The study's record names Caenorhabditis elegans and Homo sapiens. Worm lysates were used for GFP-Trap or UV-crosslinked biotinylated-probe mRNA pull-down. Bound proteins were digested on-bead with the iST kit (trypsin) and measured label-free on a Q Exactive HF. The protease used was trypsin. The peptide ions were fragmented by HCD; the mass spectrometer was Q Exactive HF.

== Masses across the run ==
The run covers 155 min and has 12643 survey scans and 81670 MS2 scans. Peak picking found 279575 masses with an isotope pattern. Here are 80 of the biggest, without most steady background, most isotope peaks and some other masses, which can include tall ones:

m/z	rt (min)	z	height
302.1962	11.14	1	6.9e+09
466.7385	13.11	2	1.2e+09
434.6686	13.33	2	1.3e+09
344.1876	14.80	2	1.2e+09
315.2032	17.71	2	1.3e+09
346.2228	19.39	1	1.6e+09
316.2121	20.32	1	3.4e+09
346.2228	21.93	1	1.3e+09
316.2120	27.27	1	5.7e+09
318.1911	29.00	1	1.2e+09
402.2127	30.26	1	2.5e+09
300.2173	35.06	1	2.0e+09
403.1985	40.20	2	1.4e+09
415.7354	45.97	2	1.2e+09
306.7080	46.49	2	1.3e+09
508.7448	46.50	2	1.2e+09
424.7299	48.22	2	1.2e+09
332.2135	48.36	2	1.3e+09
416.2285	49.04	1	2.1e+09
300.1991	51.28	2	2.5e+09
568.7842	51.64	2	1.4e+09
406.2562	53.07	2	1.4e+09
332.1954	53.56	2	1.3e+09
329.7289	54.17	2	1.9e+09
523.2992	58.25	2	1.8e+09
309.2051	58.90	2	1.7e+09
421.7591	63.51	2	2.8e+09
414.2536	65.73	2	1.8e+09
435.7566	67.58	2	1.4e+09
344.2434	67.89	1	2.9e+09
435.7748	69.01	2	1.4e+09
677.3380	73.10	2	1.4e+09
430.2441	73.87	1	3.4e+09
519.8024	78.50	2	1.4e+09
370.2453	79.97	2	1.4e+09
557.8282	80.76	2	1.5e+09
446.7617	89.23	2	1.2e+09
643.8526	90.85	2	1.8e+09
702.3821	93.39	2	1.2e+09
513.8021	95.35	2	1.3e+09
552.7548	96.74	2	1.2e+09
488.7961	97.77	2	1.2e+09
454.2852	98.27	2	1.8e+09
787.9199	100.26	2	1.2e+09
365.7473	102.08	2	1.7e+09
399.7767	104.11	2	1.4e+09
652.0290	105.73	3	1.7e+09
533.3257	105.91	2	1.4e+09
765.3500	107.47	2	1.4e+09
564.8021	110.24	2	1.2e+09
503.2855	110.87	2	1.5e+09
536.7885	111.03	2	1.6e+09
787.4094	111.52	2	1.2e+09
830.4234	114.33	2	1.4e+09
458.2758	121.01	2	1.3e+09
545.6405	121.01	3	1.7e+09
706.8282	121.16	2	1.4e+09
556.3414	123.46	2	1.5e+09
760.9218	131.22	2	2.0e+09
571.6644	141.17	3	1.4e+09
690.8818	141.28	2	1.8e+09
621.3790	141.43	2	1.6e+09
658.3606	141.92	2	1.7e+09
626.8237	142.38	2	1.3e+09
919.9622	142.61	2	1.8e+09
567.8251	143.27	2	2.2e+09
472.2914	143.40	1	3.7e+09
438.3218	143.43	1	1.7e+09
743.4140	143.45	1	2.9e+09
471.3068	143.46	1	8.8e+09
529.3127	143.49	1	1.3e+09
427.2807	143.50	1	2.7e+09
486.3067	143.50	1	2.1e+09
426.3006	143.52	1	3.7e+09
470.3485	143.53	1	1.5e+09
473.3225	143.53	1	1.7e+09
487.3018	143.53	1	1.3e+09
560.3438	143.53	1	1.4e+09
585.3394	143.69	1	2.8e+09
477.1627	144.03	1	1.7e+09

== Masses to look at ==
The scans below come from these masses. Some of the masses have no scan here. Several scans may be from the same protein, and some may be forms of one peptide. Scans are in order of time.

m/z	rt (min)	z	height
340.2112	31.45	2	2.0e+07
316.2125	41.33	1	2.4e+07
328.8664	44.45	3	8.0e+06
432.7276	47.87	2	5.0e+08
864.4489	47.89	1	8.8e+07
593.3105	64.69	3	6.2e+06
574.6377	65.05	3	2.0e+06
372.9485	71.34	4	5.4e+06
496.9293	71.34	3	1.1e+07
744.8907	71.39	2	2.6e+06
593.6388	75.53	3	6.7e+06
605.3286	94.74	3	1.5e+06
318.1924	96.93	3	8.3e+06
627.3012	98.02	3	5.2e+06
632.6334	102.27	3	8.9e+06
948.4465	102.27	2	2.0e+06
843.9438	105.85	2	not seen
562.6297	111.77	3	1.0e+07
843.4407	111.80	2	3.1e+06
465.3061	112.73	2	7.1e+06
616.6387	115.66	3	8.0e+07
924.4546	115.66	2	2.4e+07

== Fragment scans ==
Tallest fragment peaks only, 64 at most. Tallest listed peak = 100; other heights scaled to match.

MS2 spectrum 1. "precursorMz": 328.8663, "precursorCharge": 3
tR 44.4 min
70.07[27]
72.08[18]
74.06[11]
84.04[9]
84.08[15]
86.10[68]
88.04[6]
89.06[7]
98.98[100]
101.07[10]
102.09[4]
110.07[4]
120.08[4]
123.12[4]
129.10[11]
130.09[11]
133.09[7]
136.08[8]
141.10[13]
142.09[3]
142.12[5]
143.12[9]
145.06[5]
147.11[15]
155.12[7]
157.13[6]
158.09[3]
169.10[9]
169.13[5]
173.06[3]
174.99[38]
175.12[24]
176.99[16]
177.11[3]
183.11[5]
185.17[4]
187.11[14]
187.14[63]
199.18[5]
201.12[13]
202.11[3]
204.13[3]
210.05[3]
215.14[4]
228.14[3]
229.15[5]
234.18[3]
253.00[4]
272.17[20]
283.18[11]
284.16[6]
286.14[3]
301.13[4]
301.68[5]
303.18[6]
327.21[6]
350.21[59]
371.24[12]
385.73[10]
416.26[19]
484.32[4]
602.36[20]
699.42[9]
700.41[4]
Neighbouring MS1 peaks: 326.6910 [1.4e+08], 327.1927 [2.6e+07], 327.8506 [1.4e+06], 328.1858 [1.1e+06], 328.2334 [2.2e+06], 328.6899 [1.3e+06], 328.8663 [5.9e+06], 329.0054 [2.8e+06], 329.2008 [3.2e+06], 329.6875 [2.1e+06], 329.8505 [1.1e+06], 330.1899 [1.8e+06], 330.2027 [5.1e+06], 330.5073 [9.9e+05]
Assigned peaks:
- y1 +R, 175.12
- y2 +Q, 303.18
- y3 +I, 416.26
- y4 +K(+58.01), 602.36
- y4^2, 301.68
- y5 +P, 699.42
- y5^2, 350.21
- y6^2 +A, 385.73
- b2 +TI, 215.14
- y1-NH3, 158.09
- a1, 74.06
- a2, 187.14
- P immonium, 70.07
- Q-NH3 immonium, 84.04
- L/I immonium, 86.10
- Q immonium, 101.07
Assignment: TIAPK(+58.01)IQR [75%]

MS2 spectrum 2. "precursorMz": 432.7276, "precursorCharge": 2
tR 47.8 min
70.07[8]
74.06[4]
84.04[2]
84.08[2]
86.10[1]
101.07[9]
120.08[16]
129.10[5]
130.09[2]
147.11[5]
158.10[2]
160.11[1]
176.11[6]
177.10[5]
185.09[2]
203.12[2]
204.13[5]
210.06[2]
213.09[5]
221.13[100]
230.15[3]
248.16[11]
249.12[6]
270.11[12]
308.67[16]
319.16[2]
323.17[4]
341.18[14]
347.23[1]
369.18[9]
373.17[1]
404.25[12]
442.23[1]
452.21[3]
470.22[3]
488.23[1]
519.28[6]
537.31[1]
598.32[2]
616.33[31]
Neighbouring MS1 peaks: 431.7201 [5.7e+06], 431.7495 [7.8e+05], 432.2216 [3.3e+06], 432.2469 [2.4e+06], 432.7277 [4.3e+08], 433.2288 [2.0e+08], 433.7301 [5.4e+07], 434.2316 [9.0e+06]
Assigned peaks:
- y1 +K, 147.11
- y2 +T, 248.16
- y3 +V, 347.23
- y4 +G, 404.25
- y5 +D, 519.28
- y6 +P, 616.33
- y6^2, 308.67
- b2 +TF, 249.12
- y1-H2O, 129.10
- y1-NH3, 130.09
- y2-H2O, 230.15
- y6-H2O, 598.32
- a1, 74.06
- a2, 221.13
- internal-PD-CO, 185.09
- internal-PD, 213.09
- internal-PDG, 270.11
- internal-PDGV, 369.18
- internal-DGVT, 373.17
- internal-PDGVT, 470.22
- P immonium, 70.07
- K-NH3 immonium, 84.08
- F immonium, 120.08
Assignment: TFPDGVTK [99%]

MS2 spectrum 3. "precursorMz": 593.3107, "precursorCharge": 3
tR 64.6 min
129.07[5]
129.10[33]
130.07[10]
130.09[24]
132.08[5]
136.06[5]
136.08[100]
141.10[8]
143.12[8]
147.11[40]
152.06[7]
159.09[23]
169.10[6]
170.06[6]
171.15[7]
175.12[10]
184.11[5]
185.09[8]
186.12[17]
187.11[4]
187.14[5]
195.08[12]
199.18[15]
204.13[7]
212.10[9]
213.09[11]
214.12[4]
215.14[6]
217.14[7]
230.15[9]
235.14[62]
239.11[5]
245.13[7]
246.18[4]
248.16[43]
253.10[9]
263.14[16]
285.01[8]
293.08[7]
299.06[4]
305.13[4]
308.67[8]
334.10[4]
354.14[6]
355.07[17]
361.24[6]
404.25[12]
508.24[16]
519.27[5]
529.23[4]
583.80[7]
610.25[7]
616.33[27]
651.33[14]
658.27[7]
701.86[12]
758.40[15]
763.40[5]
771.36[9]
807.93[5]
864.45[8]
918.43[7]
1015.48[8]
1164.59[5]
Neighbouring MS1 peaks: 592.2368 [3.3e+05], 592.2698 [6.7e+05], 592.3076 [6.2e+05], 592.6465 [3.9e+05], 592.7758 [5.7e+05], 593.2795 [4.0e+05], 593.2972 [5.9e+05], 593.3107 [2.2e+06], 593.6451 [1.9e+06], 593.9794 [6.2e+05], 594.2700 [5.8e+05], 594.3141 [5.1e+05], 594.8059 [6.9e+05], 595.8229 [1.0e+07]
Relative to scan 2, this peptide measures about 913.47 Da heavier. Recurring here: that scan's y1, y2, y4, y6 and y6^2.
Assigned peaks:
- y1 +K, 147.11
- y2 +T, 248.16
- y4 +GV, 404.25
- y6 +PD, 616.33
- y6^2, 308.67
- y7 +F, 763.40
- y8 +T, 864.45
- y10 +DK(+57.02), 1164.59
- y11^2 +H, 651.33
- y12^2 +T, 701.86
- y13^2 +I, 758.40
- y14^2 +V, 807.93
- b2 +YV, 263.14
- y1-H2O, 129.10
- y1-NH3, 130.09
- y2-H2O, 230.15
- b2-H2O, 245.13
- a2, 235.14
- internal-PD-CO, 185.09
- internal-IT-CO, 187.14
- internal-PD, 213.09
- internal-IT, 215.14
- internal-TH, 239.11
- internal-HD, 253.10
- internal-THD, 354.14
- Y immonium, 136.08
Assignment: YVITHDK(+57.02)TFPDGVTK [70%]

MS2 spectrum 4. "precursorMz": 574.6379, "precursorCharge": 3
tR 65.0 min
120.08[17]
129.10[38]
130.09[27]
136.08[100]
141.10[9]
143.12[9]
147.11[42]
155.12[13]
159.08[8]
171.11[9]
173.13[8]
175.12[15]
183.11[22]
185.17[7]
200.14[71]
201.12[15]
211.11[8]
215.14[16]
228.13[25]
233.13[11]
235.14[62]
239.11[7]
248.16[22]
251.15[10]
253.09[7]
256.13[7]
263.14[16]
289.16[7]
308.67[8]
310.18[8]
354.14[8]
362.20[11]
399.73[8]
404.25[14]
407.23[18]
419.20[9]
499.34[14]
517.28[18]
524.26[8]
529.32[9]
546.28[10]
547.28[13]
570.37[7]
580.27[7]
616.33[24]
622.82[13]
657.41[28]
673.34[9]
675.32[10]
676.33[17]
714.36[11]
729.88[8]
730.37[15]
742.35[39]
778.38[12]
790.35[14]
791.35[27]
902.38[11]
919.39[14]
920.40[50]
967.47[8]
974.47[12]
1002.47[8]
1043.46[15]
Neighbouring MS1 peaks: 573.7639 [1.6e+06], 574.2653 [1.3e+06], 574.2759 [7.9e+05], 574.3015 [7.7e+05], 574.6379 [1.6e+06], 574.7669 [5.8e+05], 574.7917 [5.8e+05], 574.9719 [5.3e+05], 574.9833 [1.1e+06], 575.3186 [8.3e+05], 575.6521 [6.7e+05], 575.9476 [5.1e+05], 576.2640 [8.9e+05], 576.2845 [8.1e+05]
Assigned peaks:
- y1 +K, 147.11
- y2 +T, 248.16
- y4 +GV, 404.25
- y6 +PD, 616.33
- y6^2, 308.67
- y11^2, 622.82
- y12^2 +T, 673.34
- y13^2 +I, 729.88
- b2 +YV, 263.14
- y1-H2O, 129.10
- y1-NH3, 130.09
- a2, 235.14
- internal-THD, 354.14
- F immonium, 120.08
- Y immonium, 136.08
Assignment: YVITHDKTFPDGVTK isolated at M+1 [99%]

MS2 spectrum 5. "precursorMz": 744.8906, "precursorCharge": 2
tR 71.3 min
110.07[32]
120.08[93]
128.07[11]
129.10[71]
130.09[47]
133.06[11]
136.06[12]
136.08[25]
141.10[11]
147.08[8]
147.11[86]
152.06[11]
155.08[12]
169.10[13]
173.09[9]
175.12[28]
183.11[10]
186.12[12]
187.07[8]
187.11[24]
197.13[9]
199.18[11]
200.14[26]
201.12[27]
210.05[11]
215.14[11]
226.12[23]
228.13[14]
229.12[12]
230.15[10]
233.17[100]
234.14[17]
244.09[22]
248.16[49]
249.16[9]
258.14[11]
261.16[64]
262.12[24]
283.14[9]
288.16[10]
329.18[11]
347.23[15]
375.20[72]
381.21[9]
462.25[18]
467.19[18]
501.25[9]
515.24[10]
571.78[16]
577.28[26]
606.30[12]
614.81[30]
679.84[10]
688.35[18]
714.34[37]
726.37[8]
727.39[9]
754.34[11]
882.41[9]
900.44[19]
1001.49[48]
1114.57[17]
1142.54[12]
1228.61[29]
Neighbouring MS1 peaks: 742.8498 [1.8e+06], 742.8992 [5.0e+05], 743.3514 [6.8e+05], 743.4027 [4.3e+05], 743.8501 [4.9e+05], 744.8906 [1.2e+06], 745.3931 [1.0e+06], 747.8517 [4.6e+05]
Assigned peaks:
- y1 +K, 147.11
- y2 +T, 248.16
- y3 +V, 347.23
- y4 +D, 462.25
- y5 +D, 577.28
- y6 +H, 714.34
- y7 +K(+58.01), 900.44
- y8 +T, 1001.49
- y8^2, 501.25
- y9 +L, 1114.57
- y10 +N, 1228.61
- y10^2, 614.81
- y11^2 +F, 688.35
- b2 +LF, 261.16
- b3 +N, 375.20
- b9, 1142.54
- b9^2, 571.78
- y1-H2O, 129.10
- y1-NH3, 130.09
- y2-H2O, 230.15
- y10-NH3^2, 606.30
- y11-NH3^2, 679.84
- a2, 233.17
- internal-VT-H2O, 183.11
- internal-LT-H2O, 197.13
- internal-NL-CO, 200.14
- internal-VT, 201.12
- internal-LT, 215.14
- internal-NL, 228.13
- internal-FN, 262.12
- internal-TK(+58.01), 288.16
- internal-NLT, 329.18
- internal-HDDV, 467.19
- H immonium, 110.07
- F immonium, 120.08
Assignment: LFNLTK(+58.01)HDDVTK [75%]

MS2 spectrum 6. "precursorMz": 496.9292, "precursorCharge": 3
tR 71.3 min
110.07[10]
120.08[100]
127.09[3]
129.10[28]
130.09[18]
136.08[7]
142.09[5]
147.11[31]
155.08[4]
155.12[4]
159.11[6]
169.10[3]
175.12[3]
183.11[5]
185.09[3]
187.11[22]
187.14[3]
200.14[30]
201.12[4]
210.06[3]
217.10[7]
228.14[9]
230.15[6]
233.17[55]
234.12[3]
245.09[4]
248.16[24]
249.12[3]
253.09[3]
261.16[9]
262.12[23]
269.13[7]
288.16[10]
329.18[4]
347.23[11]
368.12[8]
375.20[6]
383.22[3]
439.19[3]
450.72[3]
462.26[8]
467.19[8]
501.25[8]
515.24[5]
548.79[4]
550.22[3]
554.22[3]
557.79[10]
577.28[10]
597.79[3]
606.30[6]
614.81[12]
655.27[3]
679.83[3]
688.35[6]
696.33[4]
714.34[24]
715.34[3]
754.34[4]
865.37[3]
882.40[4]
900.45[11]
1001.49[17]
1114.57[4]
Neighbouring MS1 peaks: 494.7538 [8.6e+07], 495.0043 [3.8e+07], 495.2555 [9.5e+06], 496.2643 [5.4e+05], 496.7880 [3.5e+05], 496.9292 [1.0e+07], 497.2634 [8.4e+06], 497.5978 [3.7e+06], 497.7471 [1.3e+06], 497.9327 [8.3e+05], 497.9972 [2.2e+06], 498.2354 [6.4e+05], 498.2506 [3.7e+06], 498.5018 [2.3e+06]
Assigned peaks:
- y1 +K, 147.11
- y2 +T, 248.16
- y3 +V, 347.23
- y4 +D, 462.26
- y5 +D, 577.28
- y6 +H, 714.34
- y7 +K(+58.01), 900.45
- y7^2, 450.72
- y8 +T, 1001.49
- y8^2, 501.25
- y9 +L, 1114.57
- y9^2, 557.79
- y10^2 +N, 614.81
- y11^2 +F, 688.35
- b2 +LF, 261.16
- b3 +N, 375.20
- y1-H2O, 129.10
- y1-NH3, 130.09
- y2-H2O, 230.15
- y6-H2O, 696.33
- y9-H2O^2, 548.79
- y10-NH3^2, 606.30
- y11-NH3^2, 679.83
- a2, 233.17
- internal-VT-H2O, 183.11
- internal-NL-CO, 200.14
- internal-VT, 201.12
- internal-NL, 228.14
- internal-FN-CO, 234.12
- internal-HD, 253.09
- internal-FN, 262.12
- internal-TK(+58.01), 288.16
- internal-NLT, 329.18
- internal-HDD, 368.12
- internal-K(+58.01)HD, 439.19
- internal-HDDV, 467.19
- internal-K(+58.01)HDD, 554.22
- H immonium, 110.07
- F immonium, 120.08
Assignment: LFNLTK(+58.01)HDDVTK [75%]

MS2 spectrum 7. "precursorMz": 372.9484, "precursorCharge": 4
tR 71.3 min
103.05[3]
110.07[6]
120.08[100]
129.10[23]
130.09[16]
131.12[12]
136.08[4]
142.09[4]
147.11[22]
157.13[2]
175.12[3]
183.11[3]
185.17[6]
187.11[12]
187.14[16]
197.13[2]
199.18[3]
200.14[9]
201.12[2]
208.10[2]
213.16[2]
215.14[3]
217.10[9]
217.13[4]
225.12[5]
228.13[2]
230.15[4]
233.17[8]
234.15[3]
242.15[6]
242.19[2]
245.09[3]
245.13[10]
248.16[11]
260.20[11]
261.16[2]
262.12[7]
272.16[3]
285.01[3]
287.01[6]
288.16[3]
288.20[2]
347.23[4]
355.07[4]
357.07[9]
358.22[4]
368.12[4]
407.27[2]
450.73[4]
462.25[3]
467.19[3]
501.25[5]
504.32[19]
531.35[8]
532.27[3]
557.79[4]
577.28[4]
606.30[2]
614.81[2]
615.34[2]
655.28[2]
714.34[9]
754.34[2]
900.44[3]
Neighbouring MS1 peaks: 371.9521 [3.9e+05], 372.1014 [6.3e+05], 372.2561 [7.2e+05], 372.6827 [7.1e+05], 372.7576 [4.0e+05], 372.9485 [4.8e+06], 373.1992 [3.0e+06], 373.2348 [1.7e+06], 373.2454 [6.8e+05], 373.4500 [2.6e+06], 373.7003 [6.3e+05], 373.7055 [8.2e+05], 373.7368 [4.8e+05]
Assigned peaks:
- y1 +K, 147.11
- y2 +T, 248.16
- y3 +V, 347.23
- y4 +D, 462.25
- y5 +D, 577.28
- y6 +H, 714.34
- y7 +K(+58.01), 900.44
- y7^2, 450.73
- y8^2 +T, 501.25
- y9^2 +L, 557.79
- y10^2 +N, 614.81
- b2 +LF, 261.16
- y1-H2O, 129.10
- y1-NH3, 130.09
- y2-H2O, 230.15
- y10-NH3^2, 606.30
- a2, 233.17
- internal-VT-H2O, 183.11
- internal-LT-CO, 187.14
- internal-LT-H2O, 197.13
- internal-NL-CO, 200.14
- internal-VT, 201.12
- internal-LT, 215.14
- internal-NL, 228.13
- internal-FN, 262.12
- internal-TK(+58.01), 288.16
- internal-HDD, 368.12
- internal-HDDV, 467.19
- H immonium, 110.07
- F immonium, 120.08
Assignment: LFNLTK(+58.01)HDDVTK [75%]

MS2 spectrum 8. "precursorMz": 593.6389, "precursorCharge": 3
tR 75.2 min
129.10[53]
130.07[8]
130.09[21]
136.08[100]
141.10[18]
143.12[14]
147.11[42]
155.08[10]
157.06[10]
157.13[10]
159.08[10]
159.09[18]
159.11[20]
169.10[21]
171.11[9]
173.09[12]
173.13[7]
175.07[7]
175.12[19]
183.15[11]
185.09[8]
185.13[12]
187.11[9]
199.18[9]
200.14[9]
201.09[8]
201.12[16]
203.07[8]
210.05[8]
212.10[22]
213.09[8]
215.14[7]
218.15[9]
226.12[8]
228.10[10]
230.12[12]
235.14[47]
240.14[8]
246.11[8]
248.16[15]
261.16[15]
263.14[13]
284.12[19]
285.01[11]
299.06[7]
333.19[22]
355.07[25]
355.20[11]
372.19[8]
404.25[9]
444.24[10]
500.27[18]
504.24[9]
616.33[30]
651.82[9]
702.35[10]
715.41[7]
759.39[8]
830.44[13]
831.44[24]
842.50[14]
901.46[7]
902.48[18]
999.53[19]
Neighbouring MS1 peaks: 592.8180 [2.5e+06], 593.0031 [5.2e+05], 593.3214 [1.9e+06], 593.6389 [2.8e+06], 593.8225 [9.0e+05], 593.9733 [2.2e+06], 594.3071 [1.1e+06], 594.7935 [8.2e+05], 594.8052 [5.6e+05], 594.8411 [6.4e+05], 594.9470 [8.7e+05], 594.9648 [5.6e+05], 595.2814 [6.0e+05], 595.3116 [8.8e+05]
Relative to scan 2, the neutral mass is about 914.45 Da heavier. Recurring here: scan 2's y1, y2, y4 and y6.
Assigned peaks:
- y1 +K, 147.11
- y2 +T, 248.16
- y4 +GV, 404.25
- y6 +PD, 616.33
- y11^2, 651.82
- y12^2 +T, 702.35
- b2 +YV, 263.14
- y1-H2O, 129.10
- y1-NH3, 130.09
- a2, 235.14
- Y immonium, 136.08
Assignment: YVITHDK(+58.01)TFPDGVTK [70%]

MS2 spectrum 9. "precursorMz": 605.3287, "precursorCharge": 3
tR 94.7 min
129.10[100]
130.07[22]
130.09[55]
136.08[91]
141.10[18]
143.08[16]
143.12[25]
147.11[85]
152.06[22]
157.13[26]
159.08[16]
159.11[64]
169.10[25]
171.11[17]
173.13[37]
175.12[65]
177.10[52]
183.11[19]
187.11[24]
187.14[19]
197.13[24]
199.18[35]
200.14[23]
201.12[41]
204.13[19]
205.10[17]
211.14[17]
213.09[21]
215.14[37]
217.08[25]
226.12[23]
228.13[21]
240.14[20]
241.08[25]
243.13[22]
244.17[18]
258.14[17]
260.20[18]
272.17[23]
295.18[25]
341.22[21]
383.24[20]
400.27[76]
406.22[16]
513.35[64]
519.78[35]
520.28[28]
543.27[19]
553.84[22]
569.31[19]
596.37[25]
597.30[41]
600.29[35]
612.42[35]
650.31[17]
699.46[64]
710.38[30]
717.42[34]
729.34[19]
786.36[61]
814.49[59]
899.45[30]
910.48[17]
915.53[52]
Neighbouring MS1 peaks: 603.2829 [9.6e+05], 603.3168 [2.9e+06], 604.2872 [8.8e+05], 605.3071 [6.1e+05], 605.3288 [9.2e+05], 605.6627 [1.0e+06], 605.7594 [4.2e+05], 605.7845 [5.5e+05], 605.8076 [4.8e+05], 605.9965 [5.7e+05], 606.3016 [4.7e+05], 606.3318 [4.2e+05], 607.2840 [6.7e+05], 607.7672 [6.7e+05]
Assigned peaks:
- y1 +K, 147.11
- y3 +PR, 400.27
- y4 +L, 513.35
- y5 +V, 612.42
- y6 +S, 699.46
- y7 +D, 814.49
- y8 +T, 915.53
- b6, 600.29
- b7 +E, 729.34
- b8 +G, 786.36
- b9 +L, 899.45
- y1-H2O, 129.10
- y1-NH3, 130.09
- y3-NH3, 383.24
- y6-H2O^2, 341.22
- b2-NH3, 169.10
Assignment: KGDGEIEGLTDSVLPRK [99%]

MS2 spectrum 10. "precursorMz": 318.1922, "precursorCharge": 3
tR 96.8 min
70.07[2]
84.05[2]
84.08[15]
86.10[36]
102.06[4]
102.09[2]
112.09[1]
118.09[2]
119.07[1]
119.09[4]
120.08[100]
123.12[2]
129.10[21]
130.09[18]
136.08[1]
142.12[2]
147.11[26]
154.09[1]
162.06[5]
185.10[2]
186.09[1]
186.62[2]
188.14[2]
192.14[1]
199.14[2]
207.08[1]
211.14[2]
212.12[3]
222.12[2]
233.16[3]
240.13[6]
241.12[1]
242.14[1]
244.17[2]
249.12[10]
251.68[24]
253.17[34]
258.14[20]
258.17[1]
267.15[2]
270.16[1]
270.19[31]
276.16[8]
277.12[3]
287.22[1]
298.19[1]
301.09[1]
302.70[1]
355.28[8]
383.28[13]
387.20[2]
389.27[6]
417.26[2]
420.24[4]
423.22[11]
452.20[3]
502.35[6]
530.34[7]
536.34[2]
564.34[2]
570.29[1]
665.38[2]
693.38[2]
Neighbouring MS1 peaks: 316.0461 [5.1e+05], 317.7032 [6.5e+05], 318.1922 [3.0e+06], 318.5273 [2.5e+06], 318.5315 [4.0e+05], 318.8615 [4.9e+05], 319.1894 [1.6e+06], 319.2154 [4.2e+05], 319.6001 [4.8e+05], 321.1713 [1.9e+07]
Assigned peaks:
- y1 +K, 147.11
- y2 +E, 276.16
- y3 +F, 423.22
- y3^2, 212.12
- y4 +F, 570.29
- y6^2 +RL, 420.24
- b2 +LR, 270.19
- b3 +L, 383.28
- b3^2, 192.14
- b4 +F, 530.34
- y1-H2O, 129.10
- y1-NH3, 130.09
- y2-H2O, 258.14
- b2-NH3, 253.17
- a3, 355.28
- a4, 502.35
- internal-FE-CO, 249.12
- internal-FE, 277.12
- internal-RLF, 417.26
- E-H2O immonium, 84.05
- K-NH3 immonium, 84.08
- L/I immonium, 86.10
- E immonium, 102.06
- R-NH3 immonium, 112.09
- F immonium, 120.08
Assignment: LRLFFEK [99%]

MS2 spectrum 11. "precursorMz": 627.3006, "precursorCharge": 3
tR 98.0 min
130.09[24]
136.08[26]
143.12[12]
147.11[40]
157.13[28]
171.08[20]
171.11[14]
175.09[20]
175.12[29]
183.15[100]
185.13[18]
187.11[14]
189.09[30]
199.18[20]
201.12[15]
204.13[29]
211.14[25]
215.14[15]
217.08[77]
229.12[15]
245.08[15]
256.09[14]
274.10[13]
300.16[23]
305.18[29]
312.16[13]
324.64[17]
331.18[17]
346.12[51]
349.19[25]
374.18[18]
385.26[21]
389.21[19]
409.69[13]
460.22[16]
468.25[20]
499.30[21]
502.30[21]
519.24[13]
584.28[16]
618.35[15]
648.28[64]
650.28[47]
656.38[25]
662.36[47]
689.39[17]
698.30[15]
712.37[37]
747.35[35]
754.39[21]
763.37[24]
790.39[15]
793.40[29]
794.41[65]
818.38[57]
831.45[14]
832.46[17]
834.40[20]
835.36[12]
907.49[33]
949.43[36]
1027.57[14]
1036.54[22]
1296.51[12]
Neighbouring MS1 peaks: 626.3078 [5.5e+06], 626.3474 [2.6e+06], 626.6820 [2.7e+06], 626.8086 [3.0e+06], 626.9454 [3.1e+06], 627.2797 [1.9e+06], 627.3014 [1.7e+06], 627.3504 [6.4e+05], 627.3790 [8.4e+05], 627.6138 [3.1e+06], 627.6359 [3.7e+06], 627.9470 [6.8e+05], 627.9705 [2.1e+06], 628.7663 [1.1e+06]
Assigned peaks:
- y1 +K, 147.11
- y2 +W(+15.99), 349.19
- y5 +GDE, 650.28
- y6 +L, 763.37
- y7 +A, 834.40
- y8 +D, 949.43
- b4, 519.24
- b5 +E, 648.28
- b5^2, 324.64
- b6 +V, 747.35
- b6^2, 374.18
- b7 +A, 818.38
- b7^2, 409.69
- y1-NH3, 130.09
- y2-H2O, 331.18
- y3-H2O, 460.22
- b5-CH4SO, 584.28
- b7-CH4SO, 754.39
- a7, 790.39
- internal-EVA, 300.16
Assignment: RM(+15.99)SQEVAIDALGDEW(+15.99)K [90%]

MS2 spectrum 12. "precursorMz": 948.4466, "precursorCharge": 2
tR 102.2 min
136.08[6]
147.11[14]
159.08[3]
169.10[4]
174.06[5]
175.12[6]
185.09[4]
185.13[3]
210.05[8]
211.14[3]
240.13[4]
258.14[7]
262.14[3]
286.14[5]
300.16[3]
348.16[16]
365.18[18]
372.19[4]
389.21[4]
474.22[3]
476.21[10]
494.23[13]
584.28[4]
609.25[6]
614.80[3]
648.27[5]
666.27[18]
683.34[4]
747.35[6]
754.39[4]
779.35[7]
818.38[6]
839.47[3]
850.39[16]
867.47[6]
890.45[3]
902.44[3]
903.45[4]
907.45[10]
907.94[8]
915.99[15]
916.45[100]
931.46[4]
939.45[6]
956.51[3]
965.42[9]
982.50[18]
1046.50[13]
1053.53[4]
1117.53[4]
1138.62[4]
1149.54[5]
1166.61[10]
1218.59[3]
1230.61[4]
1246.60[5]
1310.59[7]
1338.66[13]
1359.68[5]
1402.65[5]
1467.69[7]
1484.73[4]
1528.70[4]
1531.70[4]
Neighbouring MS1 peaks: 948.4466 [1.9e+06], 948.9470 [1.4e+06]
Relative to scan 11, this peptide measures about 16.00 Da heavier. Shared peaks include scan 11's b5, b6, b7 and y1. Moved by the same mass: scan 11's y2 to 365.18, y5 to 666.27, y6 to 779.35, y7 to 850.39, y8 to 965.42.
Assigned peaks:
- y1 +K, 147.11
- y2 +W(+31.99), 365.18
- y3 +E, 494.23
- y4 +D, 609.25
- y5 +G, 666.27
- y6 +L, 779.35
- y7 +A, 850.39
- y8 +D, 965.42
- y10 +AI, 1149.54
- b5, 648.27
- b6 +V, 747.35
- b7 +A, 818.38
- b8 +I, 931.46
- b9 +D, 1046.50
- b10 +A, 1117.53
- b11 +L, 1230.61
- b13 +GD, 1402.65
- b14 +E, 1531.70
- y2-NH3, 348.16
- y3-H2O, 476.21
- y8-H2O^2, 474.22
- b5-CH4SO, 584.28
- b6-CH4SO, 683.34
- b8-CH4SO, 867.47
- b10-CH4SO, 1053.53
- b11-CH4SO, 1166.61
- b13-CH4SO, 1338.66
- p-H2O^2, 939.45
- internal-LGD, 286.14
- internal-EVA, 300.16
Assignment: RM(+15.99)SQEVAIDALGDEW(+31.99)K [90%]

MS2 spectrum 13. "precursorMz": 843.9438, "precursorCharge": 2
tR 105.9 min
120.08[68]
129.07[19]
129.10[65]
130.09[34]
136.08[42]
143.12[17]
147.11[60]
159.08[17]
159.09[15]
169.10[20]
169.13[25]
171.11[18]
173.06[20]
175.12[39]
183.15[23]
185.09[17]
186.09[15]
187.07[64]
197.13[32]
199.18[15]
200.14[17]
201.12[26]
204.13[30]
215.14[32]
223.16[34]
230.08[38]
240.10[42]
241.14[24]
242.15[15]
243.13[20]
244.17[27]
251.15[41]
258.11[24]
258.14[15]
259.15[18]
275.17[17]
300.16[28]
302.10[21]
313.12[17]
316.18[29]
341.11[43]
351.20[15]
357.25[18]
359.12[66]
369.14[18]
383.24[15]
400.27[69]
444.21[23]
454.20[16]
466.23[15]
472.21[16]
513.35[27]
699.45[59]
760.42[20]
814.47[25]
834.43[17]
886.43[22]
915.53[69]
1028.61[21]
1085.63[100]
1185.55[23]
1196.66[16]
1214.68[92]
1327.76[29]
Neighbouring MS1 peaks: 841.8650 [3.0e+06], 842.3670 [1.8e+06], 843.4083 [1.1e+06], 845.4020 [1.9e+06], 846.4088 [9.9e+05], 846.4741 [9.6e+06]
Assigned peaks:
- y1 +K, 147.11
- y3 +PR, 400.27
- y4 +L, 513.35
- y6 +SV, 699.45
- y8 +TD, 915.53
- y9 +L, 1028.61
- y10 +G, 1085.63
- y11 +E, 1214.68
- y12 +I, 1327.76
- b2 +GD, 173.06
- b3 +G, 230.08
- b4 +E, 359.12
- b5 +I, 472.21
- y1-H2O, 129.10
- y1-NH3, 130.09
- y3-NH3, 383.24
- y11-H2O, 1196.66
- b4-H2O, 341.11
- b5-H2O, 454.20
- a5, 444.21
- p-H2O^2, 834.43
- internal-GL-CO, 143.12
- internal-GE-CO, 159.08
- internal-GL, 171.11
- internal-GE, 187.07
- internal-LT-H2O, 197.13
- internal-LT, 215.14
- internal-EI, 243.13
- internal-GEI, 300.16
- internal-DGE, 302.10
Assignment: GDGEIEGLTDSVLPRK isolated at M+1 [99%]

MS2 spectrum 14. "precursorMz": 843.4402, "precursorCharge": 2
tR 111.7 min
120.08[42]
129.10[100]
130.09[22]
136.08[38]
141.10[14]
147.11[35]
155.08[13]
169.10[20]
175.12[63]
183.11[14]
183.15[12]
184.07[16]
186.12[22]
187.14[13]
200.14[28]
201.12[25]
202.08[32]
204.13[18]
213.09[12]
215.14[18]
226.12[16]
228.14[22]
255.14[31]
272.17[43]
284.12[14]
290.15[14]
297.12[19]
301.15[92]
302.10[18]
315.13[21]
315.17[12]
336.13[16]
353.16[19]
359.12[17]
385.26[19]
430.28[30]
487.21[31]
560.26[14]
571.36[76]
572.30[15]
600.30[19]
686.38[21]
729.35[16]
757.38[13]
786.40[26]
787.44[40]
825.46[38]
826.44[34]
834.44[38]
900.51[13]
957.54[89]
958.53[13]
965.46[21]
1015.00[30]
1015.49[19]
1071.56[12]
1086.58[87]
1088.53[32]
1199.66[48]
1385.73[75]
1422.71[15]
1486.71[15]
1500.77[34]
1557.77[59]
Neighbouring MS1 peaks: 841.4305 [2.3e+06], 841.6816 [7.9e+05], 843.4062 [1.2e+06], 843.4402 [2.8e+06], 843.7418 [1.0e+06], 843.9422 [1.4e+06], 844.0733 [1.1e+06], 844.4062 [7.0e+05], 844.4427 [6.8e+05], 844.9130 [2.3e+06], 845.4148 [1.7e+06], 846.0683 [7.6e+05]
Against scan 9, the neutral mass is about 128.10 Da lighter. Shared peaks include scan 9's b6 and b7. Moved by the same mass: that scan's y3 to 272.17 (y2 here), y4 to 385.26 (y3 here), y6 to 571.36 (y5 here), y8 to 787.44 (y7 here).
Assigned peaks:
- y1 +R, 175.12
- y2 +P, 272.17
- y3 +L, 385.26
- y5 +SV, 571.36
- y7 +TD, 787.44
- y8 +L, 900.51
- y9 +G, 957.54
- y10 +E, 1086.58
- y11 +I, 1199.66
- y13 +GE, 1385.73
- y15 +GD, 1557.77
- b2 +KG, 186.12
- b3 +D, 301.15
- b5 +GE, 487.21
- b6 +I, 600.30
- b7 +E, 729.35
- y2-NH3, 255.14
- b2-NH3, 169.10
- b3-NH3, 284.12
- a6, 572.30
- p-H2O^2, 834.44
- internal-LT-CO, 187.14
- internal-LT, 215.14
- internal-DGE, 302.10
- internal-GDGE, 359.12
Assignment: KGDGEIEGLTDSVLPR [99%]

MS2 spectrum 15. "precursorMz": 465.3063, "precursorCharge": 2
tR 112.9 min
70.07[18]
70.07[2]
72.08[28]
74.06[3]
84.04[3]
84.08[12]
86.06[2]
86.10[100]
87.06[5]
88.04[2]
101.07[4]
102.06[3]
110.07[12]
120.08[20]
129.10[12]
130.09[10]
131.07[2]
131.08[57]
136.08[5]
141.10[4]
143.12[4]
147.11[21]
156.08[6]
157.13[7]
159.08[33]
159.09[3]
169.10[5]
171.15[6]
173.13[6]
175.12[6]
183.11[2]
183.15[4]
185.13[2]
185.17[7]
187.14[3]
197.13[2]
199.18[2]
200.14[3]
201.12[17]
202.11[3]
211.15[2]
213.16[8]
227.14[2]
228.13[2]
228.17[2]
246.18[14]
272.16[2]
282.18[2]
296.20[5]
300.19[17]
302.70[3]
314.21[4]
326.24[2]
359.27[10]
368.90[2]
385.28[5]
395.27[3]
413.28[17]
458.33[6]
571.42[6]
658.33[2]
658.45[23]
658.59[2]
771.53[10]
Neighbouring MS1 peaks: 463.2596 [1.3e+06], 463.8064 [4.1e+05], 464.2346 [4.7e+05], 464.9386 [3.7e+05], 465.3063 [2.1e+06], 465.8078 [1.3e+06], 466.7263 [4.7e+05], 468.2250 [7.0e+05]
Assigned peaks:
- y1 +K, 147.11
- y2 +V, 246.18
- y3 +I, 359.27
- y4 +V, 458.33
- y5 +L, 571.42
- y6 +S, 658.45
- y7 +L, 771.53
- b2 +SA, 159.08
- b3 +L, 272.16
- y1-H2O, 129.10
- y1-NH3, 130.09
- y2-H2O, 228.17
- y8-NH3^2, 413.28
- a2, 131.08
- internal-AL-CO, 157.13
- internal-LS-CO, 173.13
- internal-LS-H2O, 183.11
- internal-AL, 185.13
- internal-LV-CO, 185.17
- internal-LS, 201.12
- internal-LV, 213.16
- internal-SLV-H2O, 282.18
- internal-LSL-H2O, 296.20
- internal-SLV, 300.19
- internal-LSL, 314.21
- internal-LVI, 326.24
- V immonium, 72.08
- K-NH3 immonium, 84.08
- L/I immonium, 86.10
Assignment: SALSLVIVK [99%]

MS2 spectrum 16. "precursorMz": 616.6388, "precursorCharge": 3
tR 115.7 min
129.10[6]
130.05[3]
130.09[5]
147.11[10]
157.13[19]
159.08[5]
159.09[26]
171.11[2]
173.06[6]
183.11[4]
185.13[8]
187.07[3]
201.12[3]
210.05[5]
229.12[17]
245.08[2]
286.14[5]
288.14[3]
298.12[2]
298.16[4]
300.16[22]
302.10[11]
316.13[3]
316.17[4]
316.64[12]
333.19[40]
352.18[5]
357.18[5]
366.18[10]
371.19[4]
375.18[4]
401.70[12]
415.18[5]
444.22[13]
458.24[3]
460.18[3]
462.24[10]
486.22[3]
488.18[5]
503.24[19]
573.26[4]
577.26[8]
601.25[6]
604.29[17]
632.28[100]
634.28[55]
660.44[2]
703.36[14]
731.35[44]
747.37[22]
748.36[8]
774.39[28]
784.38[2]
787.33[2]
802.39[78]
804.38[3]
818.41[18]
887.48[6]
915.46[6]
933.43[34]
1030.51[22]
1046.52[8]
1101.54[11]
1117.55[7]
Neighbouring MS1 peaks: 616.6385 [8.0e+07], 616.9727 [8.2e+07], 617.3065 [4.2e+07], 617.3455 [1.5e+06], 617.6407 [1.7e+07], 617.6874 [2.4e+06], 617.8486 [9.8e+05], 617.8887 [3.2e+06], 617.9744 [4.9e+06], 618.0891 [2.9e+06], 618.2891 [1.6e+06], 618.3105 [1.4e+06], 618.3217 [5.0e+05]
Assigned peaks:
- y1 +K, 147.11
- y2 +W, 333.19
- y3 +E, 462.24
- y4 +D, 577.26
- y5 +G, 634.28
- y6 +L, 747.37
- y7 +A, 818.41
- y8 +D, 933.43
- y9 +I, 1046.52
- y10 +A, 1117.55
- b3 +RMS, 375.18
- b4 +Q, 503.24
- b5 +E, 632.28
- b5^2, 316.64
- b6 +V, 731.35
- b6^2, 366.18
- b7 +A, 802.39
- b7^2, 401.70
- b8^2 +I, 458.24
- b9 +D, 1030.51
- b10 +A, 1101.54
- y1-H2O, 129.10
- y1-NH3, 130.09
- y2-NH3, 316.17
- y3-H2O, 444.22
- b3-H2O, 357.18
- b4-NH3, 486.22
- b7-H2O, 784.38
- a5, 604.29
- a6, 703.36
- a7, 774.39
- internal-AI-CO, 157.13
- internal-DA-CO, 159.08
- internal-VA, 171.11
- internal-GD, 173.06
- internal-AI, 185.13
- internal-DA, 187.07
- internal-EV-CO, 201.12
- internal-EV, 229.12
- internal-DE, 245.08
- internal-LGD, 286.14
- internal-EW-H2O, 298.12
- internal-EVA, 300.16
- internal-GDE, 302.10
- internal-EW, 316.13
- internal-AIDA, 371.19
- internal-LGDE, 415.18
- internal-GDEW, 488.18
- W immonium, 159.09
Assignment: RMSQEVAIDALGDEWK [99%]

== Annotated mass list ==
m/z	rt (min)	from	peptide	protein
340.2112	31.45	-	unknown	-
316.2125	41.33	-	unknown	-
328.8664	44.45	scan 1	TIAPK(+58.01)IQR (uncertain)	rps-6, if the peptide is right
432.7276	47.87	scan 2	TFPDGVTK	rps-6
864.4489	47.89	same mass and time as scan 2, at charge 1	TFPDGVTK	rps-6
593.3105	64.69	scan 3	YVITHDK(+57.02)TFPDGVTK (uncertain)	rps-6, if the peptide is right
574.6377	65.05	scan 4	YVITHDKTFPDGVTK isolated at M+1	rps-6
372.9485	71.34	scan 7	LFNLTK(+58.01)HDDVTK (uncertain)	rps-6, if the peptide is right
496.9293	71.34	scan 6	LFNLTK(+58.01)HDDVTK (uncertain)	rps-6, if the peptide is right
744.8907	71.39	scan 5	LFNLTK(+58.01)HDDVTK (uncertain)	rps-6, if the peptide is right
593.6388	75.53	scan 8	YVITHDK(+58.01)TFPDGVTK (uncertain)	rps-6, if the peptide is right
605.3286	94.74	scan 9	KGDGEIEGLTDSVLPRK	rps-6
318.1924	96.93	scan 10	LRLFFEK	rps-6
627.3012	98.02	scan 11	RM(+15.99)SQEVAIDALGDEW(+15.99)K	rps-6
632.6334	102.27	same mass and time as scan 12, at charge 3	RM(+15.99)SQEVAIDALGDEW(+31.99)K	rps-6
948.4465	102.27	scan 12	RM(+15.99)SQEVAIDALGDEW(+31.99)K	rps-6
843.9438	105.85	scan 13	GDGEIEGLTDSVLPRK isolated at M+1	rps-6
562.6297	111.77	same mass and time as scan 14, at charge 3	KGDGEIEGLTDSVLPR	rps-6
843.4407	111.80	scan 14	KGDGEIEGLTDSVLPR	rps-6
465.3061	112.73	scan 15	SALSLVIVK	rps-6
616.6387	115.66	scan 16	RMSQEVAIDALGDEWK	rps-6
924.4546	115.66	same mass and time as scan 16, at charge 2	RMSQEVAIDALGDEWK	rps-6

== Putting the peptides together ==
- Scans 2, 4, 9, 10, 11, 12, 13, 14, 15 and 16: 8 peptides of Small ribosomal subunit protein eS6 (rps-6, Q9NEN6). These scans cover residues 24-46, 107-132 and 156-170 of its 246 residues. Scans 1, 3, 5, 6, 7 and 8 may belong here too.